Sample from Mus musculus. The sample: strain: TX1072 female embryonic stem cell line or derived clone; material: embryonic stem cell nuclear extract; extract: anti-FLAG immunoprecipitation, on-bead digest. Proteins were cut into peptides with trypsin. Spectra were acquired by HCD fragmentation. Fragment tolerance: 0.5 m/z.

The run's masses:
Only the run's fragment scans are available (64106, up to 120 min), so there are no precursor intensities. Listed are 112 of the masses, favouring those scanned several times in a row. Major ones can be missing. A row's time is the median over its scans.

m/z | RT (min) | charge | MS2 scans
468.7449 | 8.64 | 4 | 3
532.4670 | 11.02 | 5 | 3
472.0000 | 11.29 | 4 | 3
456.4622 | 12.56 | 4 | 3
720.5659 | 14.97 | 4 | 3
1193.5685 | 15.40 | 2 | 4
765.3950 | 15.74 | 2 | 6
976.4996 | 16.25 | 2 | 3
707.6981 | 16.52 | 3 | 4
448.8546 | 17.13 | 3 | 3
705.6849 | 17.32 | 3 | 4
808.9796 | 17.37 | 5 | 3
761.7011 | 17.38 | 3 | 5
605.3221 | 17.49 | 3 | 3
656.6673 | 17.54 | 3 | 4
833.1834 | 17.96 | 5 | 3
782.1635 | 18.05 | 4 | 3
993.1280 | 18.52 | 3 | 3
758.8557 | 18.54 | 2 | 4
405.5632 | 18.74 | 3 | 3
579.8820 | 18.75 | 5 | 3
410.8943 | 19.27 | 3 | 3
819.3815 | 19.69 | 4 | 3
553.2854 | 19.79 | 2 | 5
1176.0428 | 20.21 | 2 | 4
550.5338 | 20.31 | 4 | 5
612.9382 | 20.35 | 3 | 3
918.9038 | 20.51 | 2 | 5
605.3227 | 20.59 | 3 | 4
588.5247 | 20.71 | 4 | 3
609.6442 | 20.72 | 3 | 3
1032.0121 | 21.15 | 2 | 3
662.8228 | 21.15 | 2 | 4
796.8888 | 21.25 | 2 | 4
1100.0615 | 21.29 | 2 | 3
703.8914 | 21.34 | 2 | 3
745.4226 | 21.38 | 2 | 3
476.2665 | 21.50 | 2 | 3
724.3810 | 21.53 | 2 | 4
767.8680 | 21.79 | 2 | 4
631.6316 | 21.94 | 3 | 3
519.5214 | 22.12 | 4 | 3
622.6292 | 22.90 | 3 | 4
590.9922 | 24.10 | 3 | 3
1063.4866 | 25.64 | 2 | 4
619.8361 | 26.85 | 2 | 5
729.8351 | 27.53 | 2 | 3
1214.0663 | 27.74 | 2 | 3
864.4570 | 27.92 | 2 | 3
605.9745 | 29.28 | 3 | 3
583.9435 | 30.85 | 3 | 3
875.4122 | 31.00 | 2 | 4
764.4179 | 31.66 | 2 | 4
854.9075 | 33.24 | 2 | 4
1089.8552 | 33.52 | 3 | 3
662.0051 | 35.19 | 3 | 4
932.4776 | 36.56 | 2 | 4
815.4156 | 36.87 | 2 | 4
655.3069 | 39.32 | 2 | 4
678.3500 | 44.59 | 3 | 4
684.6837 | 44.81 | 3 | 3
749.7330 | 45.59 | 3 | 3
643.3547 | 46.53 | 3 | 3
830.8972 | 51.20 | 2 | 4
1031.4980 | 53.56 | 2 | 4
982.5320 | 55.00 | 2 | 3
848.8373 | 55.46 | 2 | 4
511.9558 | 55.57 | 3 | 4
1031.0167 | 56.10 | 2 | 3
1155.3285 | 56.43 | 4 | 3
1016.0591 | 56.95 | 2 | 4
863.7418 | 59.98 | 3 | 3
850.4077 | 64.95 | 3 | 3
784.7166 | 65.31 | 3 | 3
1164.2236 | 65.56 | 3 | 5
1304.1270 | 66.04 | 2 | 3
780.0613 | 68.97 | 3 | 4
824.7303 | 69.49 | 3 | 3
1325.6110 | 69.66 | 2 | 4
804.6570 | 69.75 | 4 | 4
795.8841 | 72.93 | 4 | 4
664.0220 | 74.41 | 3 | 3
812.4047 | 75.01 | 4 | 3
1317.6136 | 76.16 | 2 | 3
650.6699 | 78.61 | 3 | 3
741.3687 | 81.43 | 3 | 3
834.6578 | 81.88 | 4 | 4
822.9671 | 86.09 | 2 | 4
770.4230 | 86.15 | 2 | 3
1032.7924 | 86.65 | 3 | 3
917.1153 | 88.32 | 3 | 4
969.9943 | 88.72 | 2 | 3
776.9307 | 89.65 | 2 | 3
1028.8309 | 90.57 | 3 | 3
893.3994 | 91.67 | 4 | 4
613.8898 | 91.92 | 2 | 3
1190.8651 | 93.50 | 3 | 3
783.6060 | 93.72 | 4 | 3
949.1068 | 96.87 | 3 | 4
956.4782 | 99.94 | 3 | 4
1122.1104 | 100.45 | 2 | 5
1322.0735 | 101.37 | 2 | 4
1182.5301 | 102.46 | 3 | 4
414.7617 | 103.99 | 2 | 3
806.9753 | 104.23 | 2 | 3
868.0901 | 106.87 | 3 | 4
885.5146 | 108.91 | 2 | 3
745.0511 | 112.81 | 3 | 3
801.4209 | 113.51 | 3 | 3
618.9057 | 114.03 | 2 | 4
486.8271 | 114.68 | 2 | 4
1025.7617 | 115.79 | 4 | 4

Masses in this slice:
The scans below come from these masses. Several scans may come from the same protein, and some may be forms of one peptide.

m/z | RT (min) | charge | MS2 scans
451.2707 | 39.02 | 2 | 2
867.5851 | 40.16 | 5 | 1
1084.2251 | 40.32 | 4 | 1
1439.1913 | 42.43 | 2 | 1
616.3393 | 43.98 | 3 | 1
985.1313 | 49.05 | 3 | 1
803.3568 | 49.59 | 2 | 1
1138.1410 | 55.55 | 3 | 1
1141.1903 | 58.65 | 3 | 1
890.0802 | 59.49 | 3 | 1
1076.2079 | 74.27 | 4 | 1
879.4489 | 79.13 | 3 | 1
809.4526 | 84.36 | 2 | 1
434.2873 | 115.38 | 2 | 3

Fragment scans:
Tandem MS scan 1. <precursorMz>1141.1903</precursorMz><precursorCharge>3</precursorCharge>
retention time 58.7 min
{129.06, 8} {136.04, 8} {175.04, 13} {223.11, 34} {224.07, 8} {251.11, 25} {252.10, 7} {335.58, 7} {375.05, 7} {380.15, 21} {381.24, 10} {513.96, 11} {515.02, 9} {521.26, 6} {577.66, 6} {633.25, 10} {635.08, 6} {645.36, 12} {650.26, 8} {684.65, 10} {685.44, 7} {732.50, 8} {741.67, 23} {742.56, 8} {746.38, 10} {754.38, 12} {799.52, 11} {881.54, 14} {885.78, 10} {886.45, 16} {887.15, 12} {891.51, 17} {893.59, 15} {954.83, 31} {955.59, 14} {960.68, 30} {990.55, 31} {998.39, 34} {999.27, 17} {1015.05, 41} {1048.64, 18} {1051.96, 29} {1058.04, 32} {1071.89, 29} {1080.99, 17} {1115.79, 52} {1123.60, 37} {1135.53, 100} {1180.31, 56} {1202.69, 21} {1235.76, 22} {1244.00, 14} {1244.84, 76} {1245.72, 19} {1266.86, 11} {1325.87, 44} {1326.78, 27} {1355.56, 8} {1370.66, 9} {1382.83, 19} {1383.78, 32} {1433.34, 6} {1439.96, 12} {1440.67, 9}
What each peak is:
175.04: y1 +R
335.58: y5(2+)
513.96: y8(2+) +QEV
635.08: y10(2+) +LQ[Deamidated]
799.52: y13(2+) +DLT
886.45: y15(2+) +SS
954.83: y16(2+) +H
998.39: y17(2+) +S
1071.89: y18(2+) +F
1115.79: y19(2+) +S
1180.31: y20(2+) +E
1244.84: y21(2+) +E
1325.87: y22(2+) +Y
1440.67: y24(2+) +NN
960.68: y24(3+)
1015.05: y25(3+) +Y
1058.04: y26(3+) +E
251.11: b2 +SY
380.15: b3 +E
881.54: y7-NH3
1235.76: y21-H2O(2+)
754.38: b6-NH3
223.11: a2
1135.53: parent-H2O(3+)
136.04: imm. Y
Sequence: SYEYNNYEESFSHSSDLTLQ[Deamidated]QEVPIRER, possible, 55%; or SYEYNNYEESFSHSSDLTLQQ[Deamidated]EVPIRER, possible, 40%
Protein: Zinc finger protein 655 (Znf655, Q9CZP3)

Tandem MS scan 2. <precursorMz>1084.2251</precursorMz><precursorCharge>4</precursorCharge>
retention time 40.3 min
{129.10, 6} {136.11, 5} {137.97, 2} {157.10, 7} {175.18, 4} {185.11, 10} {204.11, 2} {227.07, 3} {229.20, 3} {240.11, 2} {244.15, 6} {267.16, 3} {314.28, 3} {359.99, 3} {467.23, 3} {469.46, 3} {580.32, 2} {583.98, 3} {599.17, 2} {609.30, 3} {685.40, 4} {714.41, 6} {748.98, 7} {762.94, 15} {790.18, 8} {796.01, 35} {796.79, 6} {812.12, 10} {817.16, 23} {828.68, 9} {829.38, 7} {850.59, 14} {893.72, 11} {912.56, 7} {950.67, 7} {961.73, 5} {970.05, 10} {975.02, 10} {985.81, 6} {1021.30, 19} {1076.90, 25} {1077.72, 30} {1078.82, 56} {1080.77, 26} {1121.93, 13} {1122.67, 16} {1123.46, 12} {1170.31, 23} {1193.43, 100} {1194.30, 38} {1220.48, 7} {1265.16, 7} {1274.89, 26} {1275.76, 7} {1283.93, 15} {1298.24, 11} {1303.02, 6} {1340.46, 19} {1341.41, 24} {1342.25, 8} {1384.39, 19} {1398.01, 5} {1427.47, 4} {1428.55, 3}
What each peak is:
244.15: y2 +PK
469.46: y4 +PK
1193.43: y20(2+)
796.01: y20(3+)
1340.46: y22(2+) +MY
970.05: y24(3+) +PM
1298.24: y32(3+)
185.11: b2 +AL
314.28: b3 +E
1427.47: b12
762.94: b13(2+) +P
129.10: y1-H2O
227.07: y2-NH3
580.32: y5-NH3
157.10: a2
1274.89: y21(2+) or b21(2+)
136.11: imm. Y
1428.55: b12 13C
Sequence: ALEETEEDHEEDPMMYPEMELESEKENKEQSQPKPK, probable, 90%
Protein: Gap junction gamma-1 protein (Gjc1, P28229)

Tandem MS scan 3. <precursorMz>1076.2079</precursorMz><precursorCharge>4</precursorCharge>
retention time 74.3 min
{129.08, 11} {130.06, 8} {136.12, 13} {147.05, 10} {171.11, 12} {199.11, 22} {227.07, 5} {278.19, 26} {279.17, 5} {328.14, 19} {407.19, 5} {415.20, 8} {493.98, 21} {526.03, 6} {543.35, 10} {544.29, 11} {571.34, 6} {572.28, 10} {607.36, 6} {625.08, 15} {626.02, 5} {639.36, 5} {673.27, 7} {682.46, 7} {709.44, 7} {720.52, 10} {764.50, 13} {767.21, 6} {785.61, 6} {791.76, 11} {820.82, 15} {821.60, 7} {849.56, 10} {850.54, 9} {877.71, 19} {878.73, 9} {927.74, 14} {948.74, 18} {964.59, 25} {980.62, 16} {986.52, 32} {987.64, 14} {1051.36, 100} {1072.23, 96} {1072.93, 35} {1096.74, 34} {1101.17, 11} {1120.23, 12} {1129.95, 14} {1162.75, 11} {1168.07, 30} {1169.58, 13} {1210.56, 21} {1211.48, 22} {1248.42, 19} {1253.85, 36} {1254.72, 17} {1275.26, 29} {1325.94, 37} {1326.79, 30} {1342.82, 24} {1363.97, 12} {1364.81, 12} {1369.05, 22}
What each peak is:
147.05: y1 +K
278.19: y2 +M
407.19: y3 +E
607.36: y5 +SL
720.52: y6 +L
849.56: y7 +E
986.52: y8 +H
493.98: y8(2+)
543.35: y9(2+) +V
625.08: y10(2+) +Y
682.46: y11(2+) +D
820.82: y13(2+) +NY
877.71: y14(2+) +I
948.74: y24(3+)
1096.74: y27(3+) +EWE
1210.56: y30(3+) +ENV
1253.85: y31(3+) +E
1325.94: y33(3+) +SE
199.11: b2 +TP
328.14: b3 +E
415.20: b4 +S
544.29: b5 +E
673.27: b6 +E
1275.26: b22(2+)
129.08: y1-H2O
171.11: a2
136.12: imm. Y
987.64: y8 13C
Sequence: TPESEEENVEWETNRDDSDNGDINYDYVHELSLEMK, confident, 99%
Protein: Zinc finger CCCH domain-containing protein 13 (Zc3h13, E9Q784)

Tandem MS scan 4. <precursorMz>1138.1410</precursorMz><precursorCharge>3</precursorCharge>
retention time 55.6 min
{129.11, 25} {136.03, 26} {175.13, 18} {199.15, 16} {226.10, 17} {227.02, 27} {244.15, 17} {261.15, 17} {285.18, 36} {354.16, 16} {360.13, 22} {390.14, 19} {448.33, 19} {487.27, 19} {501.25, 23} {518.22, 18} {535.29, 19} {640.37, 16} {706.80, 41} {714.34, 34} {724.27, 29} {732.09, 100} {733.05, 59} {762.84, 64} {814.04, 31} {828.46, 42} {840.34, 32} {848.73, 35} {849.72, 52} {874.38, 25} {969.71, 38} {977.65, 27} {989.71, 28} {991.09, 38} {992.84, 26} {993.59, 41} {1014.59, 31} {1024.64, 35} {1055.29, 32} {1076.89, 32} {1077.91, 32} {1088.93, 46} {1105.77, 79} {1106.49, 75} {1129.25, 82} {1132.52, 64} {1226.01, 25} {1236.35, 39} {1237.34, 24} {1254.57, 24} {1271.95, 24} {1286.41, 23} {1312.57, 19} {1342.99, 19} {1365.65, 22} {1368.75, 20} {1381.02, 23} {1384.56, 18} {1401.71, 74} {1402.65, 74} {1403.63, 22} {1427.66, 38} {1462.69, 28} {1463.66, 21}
What each peak is:
261.15: y2 +NK
390.14: y3 +E
518.22: y4 +K
1105.77: y9
1365.65: y11 +EM
1462.69: y12 +P
732.09: y12(2+)
992.84: y16(2+)
1076.89: y26(3+)
1312.57: b11
1427.66: b12 +D
714.34: b12(2+)
762.84: b13(2+) +P
828.46: b14(2+) +M
129.11: y1-H2O
244.15: y2-NH3
136.03: imm. Y
1463.66: y12 13C
Sequence: ALEETEEDHEEDPMMYPEMELESEKENK isolated at M+1, probable, 90%
Protein: Gap junction gamma-1 protein (Gjc1, P28229)

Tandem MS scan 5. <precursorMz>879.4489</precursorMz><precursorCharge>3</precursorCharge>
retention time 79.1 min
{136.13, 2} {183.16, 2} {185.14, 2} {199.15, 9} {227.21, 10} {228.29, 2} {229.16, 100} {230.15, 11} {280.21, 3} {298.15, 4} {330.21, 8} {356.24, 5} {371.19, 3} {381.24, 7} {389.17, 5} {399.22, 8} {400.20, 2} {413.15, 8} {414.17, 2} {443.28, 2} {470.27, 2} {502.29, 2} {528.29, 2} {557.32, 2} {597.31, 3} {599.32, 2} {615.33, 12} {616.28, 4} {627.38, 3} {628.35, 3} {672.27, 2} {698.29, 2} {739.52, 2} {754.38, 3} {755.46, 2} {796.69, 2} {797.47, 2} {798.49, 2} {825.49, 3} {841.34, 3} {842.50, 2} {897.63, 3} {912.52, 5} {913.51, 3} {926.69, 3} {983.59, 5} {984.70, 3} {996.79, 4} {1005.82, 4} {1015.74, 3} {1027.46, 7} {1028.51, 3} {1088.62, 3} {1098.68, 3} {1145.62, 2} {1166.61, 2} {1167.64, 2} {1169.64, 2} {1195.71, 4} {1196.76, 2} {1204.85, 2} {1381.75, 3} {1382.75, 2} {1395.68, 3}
What each peak is:
229.16: y2 +PI
330.21: y3 +T
627.38: y6 +PSL
227.21: b2 +LL
356.24: b3 +E
615.33: b6 +SGD
841.34: b8 +PE
912.52: b9 +A
1027.46: b10 +D
926.69: b18(2+)
1204.85: b24(2+)
597.31: b6-H2O
199.15: a2
616.28: b6 13C
913.51: b9 13C
1028.51: b10 13C
Sequence: LLESGDPEADPASEKLQASAPSLTPI, confident, 99%
Protein: Gap junction beta-3 protein (Gjb3, P28231)

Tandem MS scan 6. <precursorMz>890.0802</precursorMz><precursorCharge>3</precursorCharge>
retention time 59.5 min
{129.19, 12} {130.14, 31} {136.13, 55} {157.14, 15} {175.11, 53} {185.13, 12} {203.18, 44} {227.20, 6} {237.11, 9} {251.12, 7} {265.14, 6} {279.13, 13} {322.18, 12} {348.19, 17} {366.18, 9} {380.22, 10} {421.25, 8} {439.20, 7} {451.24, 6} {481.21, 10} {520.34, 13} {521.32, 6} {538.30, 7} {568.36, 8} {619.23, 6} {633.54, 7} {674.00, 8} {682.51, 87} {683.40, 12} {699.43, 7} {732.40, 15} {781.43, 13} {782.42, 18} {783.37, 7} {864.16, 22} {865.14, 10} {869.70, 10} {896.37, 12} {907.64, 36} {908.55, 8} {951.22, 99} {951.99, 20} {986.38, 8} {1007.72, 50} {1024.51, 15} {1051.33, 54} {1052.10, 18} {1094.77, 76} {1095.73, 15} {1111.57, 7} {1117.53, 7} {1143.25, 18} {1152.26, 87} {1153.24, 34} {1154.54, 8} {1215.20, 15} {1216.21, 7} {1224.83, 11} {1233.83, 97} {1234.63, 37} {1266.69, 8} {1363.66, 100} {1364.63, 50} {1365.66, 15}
What each peak is:
175.11: y1 +R
322.18: y2 +F
451.24: y3 +E
781.43: y6 +NSE
896.37: y7 +D
1024.51: y8 +K
1266.69: y10 +LE
1363.66: y11 +P
682.51: y11(2+)
782.42: y13(2+) +TV
864.16: y14(2+) +Y
907.64: y15(2+) +S
951.22: y16(2+) +S
1007.72: y17(2+) +L
1051.33: y18(2+) +S
1094.77: y19(2+) +S
1152.26: y20(2+) +D
1233.83: y21(2+) +Y
203.18: b2 +TT
366.18: b3 +Y
481.21: b4 +D
568.36: b5 +S
157.14: y1-H2O
1143.25: y20-H2O(2+)
185.13: b2-H2O
348.19: b3-H2O
136.13: imm. Y
1364.63: y11 13C
Sequence: TTYDSSLSSYTVPLEKDNSEEFR, confident, 99%
Protein: Ataxin-2-like protein (Atxn2l, Q7TQH0)

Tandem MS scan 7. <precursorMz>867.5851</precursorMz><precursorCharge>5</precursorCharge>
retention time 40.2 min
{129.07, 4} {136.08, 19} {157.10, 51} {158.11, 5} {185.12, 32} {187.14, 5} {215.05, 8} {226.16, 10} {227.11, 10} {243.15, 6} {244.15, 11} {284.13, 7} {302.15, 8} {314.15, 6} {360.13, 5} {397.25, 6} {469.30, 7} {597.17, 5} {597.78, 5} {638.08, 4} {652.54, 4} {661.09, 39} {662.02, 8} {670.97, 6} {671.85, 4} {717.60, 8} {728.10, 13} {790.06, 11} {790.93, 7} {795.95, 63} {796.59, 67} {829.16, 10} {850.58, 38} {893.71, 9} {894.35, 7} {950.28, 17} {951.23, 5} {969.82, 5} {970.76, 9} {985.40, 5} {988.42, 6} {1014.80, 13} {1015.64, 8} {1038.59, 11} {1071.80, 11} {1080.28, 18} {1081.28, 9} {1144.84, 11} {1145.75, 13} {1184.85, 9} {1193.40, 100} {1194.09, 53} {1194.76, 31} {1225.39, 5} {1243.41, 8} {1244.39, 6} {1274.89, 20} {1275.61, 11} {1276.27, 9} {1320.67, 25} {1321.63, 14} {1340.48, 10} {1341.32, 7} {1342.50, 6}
The same neutral mass as scan 2, at another charge and at about the same time. Shared peaks include that scan's b2, b3, y2, y4, y20(2+), y20(3+) and y22(2+).
What each peak is:
244.15: y2 +PK
469.30: y4 +PK
829.16: y14(2+)
950.28: y16(2+) +LE
1080.28: y18(2+) +ME
1193.40: y20(2+) +PE
795.95: y20(3+)
1340.48: y22(2+) +MY
185.12: b2 +AL
314.15: b3 +E
129.07: y1-H2O
226.16: y2-H2O
227.11: y2-NH3
157.10: a2
1144.84: y19(2+) or b19-H2O(2+)
1274.89: y21(2+) or b21(2+)
136.08: imm. Y
Sequence: ALEETEEDHEEDPMMYPEMELESEKENKEQSQPKPK, probable, 90%
Protein: Gap junction gamma-1 protein (Gjc1, P28229)

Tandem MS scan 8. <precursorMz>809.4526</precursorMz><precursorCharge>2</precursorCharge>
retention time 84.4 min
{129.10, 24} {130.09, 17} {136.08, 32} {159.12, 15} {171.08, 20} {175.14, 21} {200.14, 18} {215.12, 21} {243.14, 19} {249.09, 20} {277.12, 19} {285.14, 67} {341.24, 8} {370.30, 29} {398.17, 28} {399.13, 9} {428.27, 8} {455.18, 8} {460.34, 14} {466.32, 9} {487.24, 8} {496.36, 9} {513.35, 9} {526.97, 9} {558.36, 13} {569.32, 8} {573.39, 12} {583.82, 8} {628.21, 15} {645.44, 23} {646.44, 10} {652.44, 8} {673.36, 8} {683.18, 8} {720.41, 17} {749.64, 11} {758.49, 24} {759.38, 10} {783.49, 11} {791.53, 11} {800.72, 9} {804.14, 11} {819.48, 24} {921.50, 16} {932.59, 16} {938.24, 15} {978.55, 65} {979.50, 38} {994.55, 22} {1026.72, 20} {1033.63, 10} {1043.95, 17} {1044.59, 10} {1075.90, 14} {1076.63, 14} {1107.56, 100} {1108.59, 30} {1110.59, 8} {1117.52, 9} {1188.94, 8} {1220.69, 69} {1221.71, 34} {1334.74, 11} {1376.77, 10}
What each peak is:
175.14: y1 +R
487.24: y4 +QLA
558.36: y5 +A
645.44: y6 +S
758.49: y7 +L
921.50: y8 +Y
978.55: y9 +G
1107.56: y10 +E
1220.69: y11 +I
171.08: b2 +AV
285.14: b3 +N
398.17: b4 +I
341.24: y3-H2O
370.30: a4
800.72: parent-H2O(2+)
136.08: imm. Y
399.13: b4 13C
646.44: y6 13C
759.38: y7 13C
979.50: y9 13C
1108.59: y10 13C
1221.71: y11 13C
Sequence: AVNIIEGYLSAQLAR, confident, 99%
Protein: Abnormal spindle-like microcephaly-associated protein homolog (Aspm, Q8CJ27)

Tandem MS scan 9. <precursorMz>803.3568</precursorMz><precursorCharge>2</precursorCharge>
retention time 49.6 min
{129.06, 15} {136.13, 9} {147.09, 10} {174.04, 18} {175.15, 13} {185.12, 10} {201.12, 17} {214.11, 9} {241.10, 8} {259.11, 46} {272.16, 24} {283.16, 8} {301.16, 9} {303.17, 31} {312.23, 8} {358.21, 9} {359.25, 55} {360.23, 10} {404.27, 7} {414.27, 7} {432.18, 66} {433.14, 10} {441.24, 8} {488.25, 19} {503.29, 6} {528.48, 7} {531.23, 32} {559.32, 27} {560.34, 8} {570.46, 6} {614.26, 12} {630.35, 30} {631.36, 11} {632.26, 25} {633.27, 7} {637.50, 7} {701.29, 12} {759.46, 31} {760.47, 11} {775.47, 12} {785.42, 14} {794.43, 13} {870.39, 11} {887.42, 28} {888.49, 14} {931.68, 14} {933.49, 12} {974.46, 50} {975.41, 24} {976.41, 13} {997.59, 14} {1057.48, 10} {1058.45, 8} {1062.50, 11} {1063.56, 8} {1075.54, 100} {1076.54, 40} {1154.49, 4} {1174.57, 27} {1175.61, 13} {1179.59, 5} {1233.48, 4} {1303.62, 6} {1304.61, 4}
What each peak is:
175.15: y1 +R
272.16: y2 +P
359.25: y3 +S
488.25: y4 +E
559.32: y5 +A
630.35: y6 +A
759.46: y7 +E
887.42: y8 +Q
974.46: y9 +S
1075.54: y10 +T
1174.57: y11 +V
1303.62: y12 +E
174.04: b1 +[Acetyl]-M
303.17: b2 +E
432.18: b3 +E
531.23: b4 +V
632.26: b5 +T
976.41: b8 +SQE
870.39: y8-NH3
1057.48: y10-H2O
414.27: b3-H2O
614.26: b5-H2O
701.29: b6-H2O
404.27: a3
503.29: a4
794.43: parent-H2O(2+)
360.23: y3 13C
433.14: b3 13C
560.34: y5 13C
631.36: y6 13C
633.27: b5 13C
760.47: y7 13C
888.49: y8 13C
975.41: y9 13C
1076.54: y10 13C
1175.61: y11 13C
1304.61: y12 13C
Sequence: [Acetyl]-MEEVTSQEAAESPR, confident, 99%
Protein: Zinc finger protein 655 (Znf655, Q9CZP3)

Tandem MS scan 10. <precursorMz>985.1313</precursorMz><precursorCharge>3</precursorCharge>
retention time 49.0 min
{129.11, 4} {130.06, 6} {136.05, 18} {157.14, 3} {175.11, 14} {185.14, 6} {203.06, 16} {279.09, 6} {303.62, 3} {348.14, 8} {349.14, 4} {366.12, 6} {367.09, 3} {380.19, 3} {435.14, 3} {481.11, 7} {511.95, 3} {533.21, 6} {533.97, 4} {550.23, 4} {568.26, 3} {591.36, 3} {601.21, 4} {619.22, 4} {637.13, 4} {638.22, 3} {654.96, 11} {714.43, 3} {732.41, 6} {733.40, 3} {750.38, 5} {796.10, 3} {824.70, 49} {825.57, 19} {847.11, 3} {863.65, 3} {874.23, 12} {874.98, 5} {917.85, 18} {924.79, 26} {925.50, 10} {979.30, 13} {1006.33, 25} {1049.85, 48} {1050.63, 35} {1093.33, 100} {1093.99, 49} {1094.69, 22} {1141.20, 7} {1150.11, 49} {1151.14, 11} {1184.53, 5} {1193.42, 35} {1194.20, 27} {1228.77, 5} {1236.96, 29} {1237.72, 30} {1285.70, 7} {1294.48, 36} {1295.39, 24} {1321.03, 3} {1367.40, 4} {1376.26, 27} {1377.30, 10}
What each peak is:
175.11: y1 +R
591.36: y9(2+)
824.70: y13(2+)
874.23: y14(2+) +V
924.79: y15(2+) +T
1006.33: y16(2+) +Y
1049.85: y17(2+) +S
1093.33: y18(2+) +S
1150.11: y19(2+) +L
1193.42: y20(2+) +S
1236.96: y21(2+) +S
1294.48: y22(2+) +D
1376.26: y23(2+) +Y
917.85: y23(3+)
203.06: b2 +TT
366.12: b3 +Y
481.11: b4 +D
568.26: b5 +S
157.14: y1-H2O
1141.20: y19-H2O(2+)
1184.53: y20-H2O(2+)
1285.70: y22-H2O(2+)
185.14: b2-H2O
348.14: b3-H2O
637.13: b6-H2O
750.38: b7-H2O
979.30: parent-H2O(3+)
136.05: imm. Y
Sequence: TTYDSSLSSYTVPLEKDNSEEFRQ[Deamidated]R, possible, 50%; or TTYDSSLSSYTVPLEKDN[Deamidated]SEEFRQR, unlikely, 35%
Protein: Ataxin-2-like protein (Atxn2l, Q7TQH0)

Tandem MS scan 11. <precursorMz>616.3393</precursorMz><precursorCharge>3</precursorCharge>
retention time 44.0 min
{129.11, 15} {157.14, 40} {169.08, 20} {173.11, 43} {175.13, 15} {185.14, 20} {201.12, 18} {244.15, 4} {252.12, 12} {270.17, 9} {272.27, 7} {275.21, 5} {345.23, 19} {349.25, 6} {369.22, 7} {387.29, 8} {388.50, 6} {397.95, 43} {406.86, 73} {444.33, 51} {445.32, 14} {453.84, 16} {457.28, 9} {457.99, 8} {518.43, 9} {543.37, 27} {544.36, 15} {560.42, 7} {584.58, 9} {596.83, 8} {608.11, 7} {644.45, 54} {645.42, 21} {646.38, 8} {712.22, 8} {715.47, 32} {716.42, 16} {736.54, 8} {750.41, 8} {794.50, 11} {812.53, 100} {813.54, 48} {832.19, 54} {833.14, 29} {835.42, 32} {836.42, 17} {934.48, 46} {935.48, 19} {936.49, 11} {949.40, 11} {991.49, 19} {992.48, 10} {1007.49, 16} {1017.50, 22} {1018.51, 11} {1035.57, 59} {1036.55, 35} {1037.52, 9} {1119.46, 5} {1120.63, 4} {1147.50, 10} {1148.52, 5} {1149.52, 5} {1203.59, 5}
What each peak is:
175.13: y1 +R
345.23: y3 +VA
173.11: y3(2+)
444.33: y4 +V
543.37: y5 +V
644.45: y6 +T
715.47: y7 +A
812.53: y8 +P
406.86: y8(2+)
457.28: y9(2+) +T
832.19: y15(2+)
185.14: b2 +AL
835.42: b7
934.48: b8 +V
1035.57: b9 +T
518.43: b9(2+)
1203.59: b11 +PA
794.50: y8-H2O
397.95: y8-H2O(2+)
1017.50: b9-H2O
244.15: a3
157.14: a2 or y1-H2O
445.32: y4 13C
645.42: y6 13C
716.42: y7 13C
813.54: y8 13C
836.42: b7 13C
935.48: b8 13C
1018.51: b9-H2O 13C
1036.55: b9 13C
Sequence: ALSYRDEVTPATVVVAR, confident, 99%
Protein: Abnormal spindle-like microcephaly-associated protein homolog (Aspm, Q8CJ27)

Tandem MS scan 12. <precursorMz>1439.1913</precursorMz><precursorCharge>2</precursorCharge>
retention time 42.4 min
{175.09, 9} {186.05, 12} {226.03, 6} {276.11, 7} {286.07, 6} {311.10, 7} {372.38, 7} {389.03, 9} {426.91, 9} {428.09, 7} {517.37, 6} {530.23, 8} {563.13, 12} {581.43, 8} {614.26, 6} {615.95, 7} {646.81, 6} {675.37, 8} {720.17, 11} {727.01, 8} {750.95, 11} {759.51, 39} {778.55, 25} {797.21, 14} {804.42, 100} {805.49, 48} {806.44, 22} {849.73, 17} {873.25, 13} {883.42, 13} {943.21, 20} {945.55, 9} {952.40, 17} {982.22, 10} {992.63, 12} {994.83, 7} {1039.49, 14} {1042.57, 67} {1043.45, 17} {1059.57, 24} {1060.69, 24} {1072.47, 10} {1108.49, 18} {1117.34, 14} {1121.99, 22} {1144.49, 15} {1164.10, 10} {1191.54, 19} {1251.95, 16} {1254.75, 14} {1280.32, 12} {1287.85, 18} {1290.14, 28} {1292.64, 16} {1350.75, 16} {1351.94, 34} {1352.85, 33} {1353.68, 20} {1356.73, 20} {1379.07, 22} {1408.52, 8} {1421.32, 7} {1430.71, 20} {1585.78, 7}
What each peak is:
175.09: y1 +R
517.37: y4 +TLQ
759.51: y6 +LE
945.55: y8 +AD
1042.57: y9 +P
1292.64: y11 +HL
1254.75: y21(2+)
1290.14: y22(2+) +A
186.05: b2 +AN
883.42: b8
1585.78: b14
1351.94: b24(2+)
286.07: y2-NH3
1043.45: y9 13C
Sequence: ANIAQEQQYGSHEEHLPADLETLQR, confident, 99%
Protein: Gap junction gamma-1 protein (Gjc1, P28229)

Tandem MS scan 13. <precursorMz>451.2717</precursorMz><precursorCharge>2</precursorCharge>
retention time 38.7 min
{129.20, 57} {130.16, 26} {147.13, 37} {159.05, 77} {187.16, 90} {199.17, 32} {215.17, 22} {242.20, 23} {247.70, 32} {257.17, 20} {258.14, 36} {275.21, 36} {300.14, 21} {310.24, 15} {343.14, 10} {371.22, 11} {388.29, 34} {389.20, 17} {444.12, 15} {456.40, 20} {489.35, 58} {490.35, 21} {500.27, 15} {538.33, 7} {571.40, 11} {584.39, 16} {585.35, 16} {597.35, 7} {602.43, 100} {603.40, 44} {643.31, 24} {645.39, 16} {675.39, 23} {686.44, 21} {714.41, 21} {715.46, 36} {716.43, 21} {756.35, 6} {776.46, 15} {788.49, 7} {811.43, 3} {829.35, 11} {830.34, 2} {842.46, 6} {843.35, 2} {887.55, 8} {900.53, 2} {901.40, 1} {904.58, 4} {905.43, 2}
What each peak is:
147.13: y1 +K
275.21: y2 +Q
388.29: y3 +L
489.35: y4 +T
602.43: y5 +L
715.46: y6 +I
187.16: b2 +DA
300.14: b3 +I
129.20: y1-H2O
257.17: y2-H2O
258.14: y2-NH3
371.22: y3-NH3
584.39: y5-H2O
585.35: y5-NH3
159.05: a2
490.35: y4 13C
603.40: y5 13C
716.43: y6 13C
Sequence: DAILTLQK, confident, 99%
Protein: Abnormal spindle-like microcephaly-associated protein homolog (Aspm, Q8CJ27)

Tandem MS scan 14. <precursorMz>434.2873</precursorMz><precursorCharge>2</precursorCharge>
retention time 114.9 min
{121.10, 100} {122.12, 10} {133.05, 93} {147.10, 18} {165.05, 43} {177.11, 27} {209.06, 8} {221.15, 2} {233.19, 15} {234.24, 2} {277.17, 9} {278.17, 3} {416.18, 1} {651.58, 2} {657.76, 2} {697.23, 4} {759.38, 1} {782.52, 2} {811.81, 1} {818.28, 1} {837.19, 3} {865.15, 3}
What each peak is: none made
Sequence: no peptide assigned

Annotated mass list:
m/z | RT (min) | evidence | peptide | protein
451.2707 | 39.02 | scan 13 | DAILTLQK | Aspm
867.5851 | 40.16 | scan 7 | ALEETEEDHEEDPMMYPEMELESEKENKEQSQPKPK | Gjc1
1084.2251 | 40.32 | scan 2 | ALEETEEDHEEDPMMYPEMELESEKENKEQSQPKPK | Gjc1
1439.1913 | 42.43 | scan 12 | ANIAQEQQYGSHEEHLPADLETLQR | Gjc1
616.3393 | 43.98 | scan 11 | ALSYRDEVTPATVVVAR | Aspm
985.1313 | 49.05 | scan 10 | TTYDSSLSSYTVPLEKDNSEEFRQ[Deamidated]R (site uncertain) | Atxn2l
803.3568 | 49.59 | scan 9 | [Acetyl]-MEEVTSQEAAESPR | Znf655
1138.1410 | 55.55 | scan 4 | ALEETEEDHEEDPMMYPEMELESEKENK isolated at M+1 | Gjc1
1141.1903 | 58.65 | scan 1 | SYEYNNYEESFSHSSDLTLQ[Deamidated]QEVPIRER (site uncertain) | Znf655
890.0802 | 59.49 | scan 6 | TTYDSSLSSYTVPLEKDNSEEFR | Atxn2l
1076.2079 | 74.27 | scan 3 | TPESEEENVEWETNRDDSDNGDINYDYVHELSLEMK | Zc3h13
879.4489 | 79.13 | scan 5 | LLESGDPEADPASEKLQASAPSLTPI | Gjb3
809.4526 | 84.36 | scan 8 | AVNIIEGYLSAQLAR | Aspm
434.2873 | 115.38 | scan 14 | not assigned | -

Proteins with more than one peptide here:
- Scans 1 and 9: 2 peptides of Zinc finger protein 655 (Znf655, Q9CZP3). These scans cover residues 1-14 and 466-493 of its 541 residues.
- Scans 2, 4, 7 and 12: 3 peptides of Gap junction gamma-1 protein (Gjc1, P28229). These scans cover residues 126-161 and 316-340 of its 396 residues.
- Scans 6 and 10: 2 peptides of Ataxin-2-like protein (Atxn2l, Q7TQH0). These scans cover residues 266-290 of its 1049 residues.
- Scans 8, 11 and 13: 3 peptides of Abnormal spindle-like microcephaly-associated protein homolog (Aspm, Q8CJ27). These scans cover residues 525-541, 1479-1486 and 2628-2642 of its 3122 residues.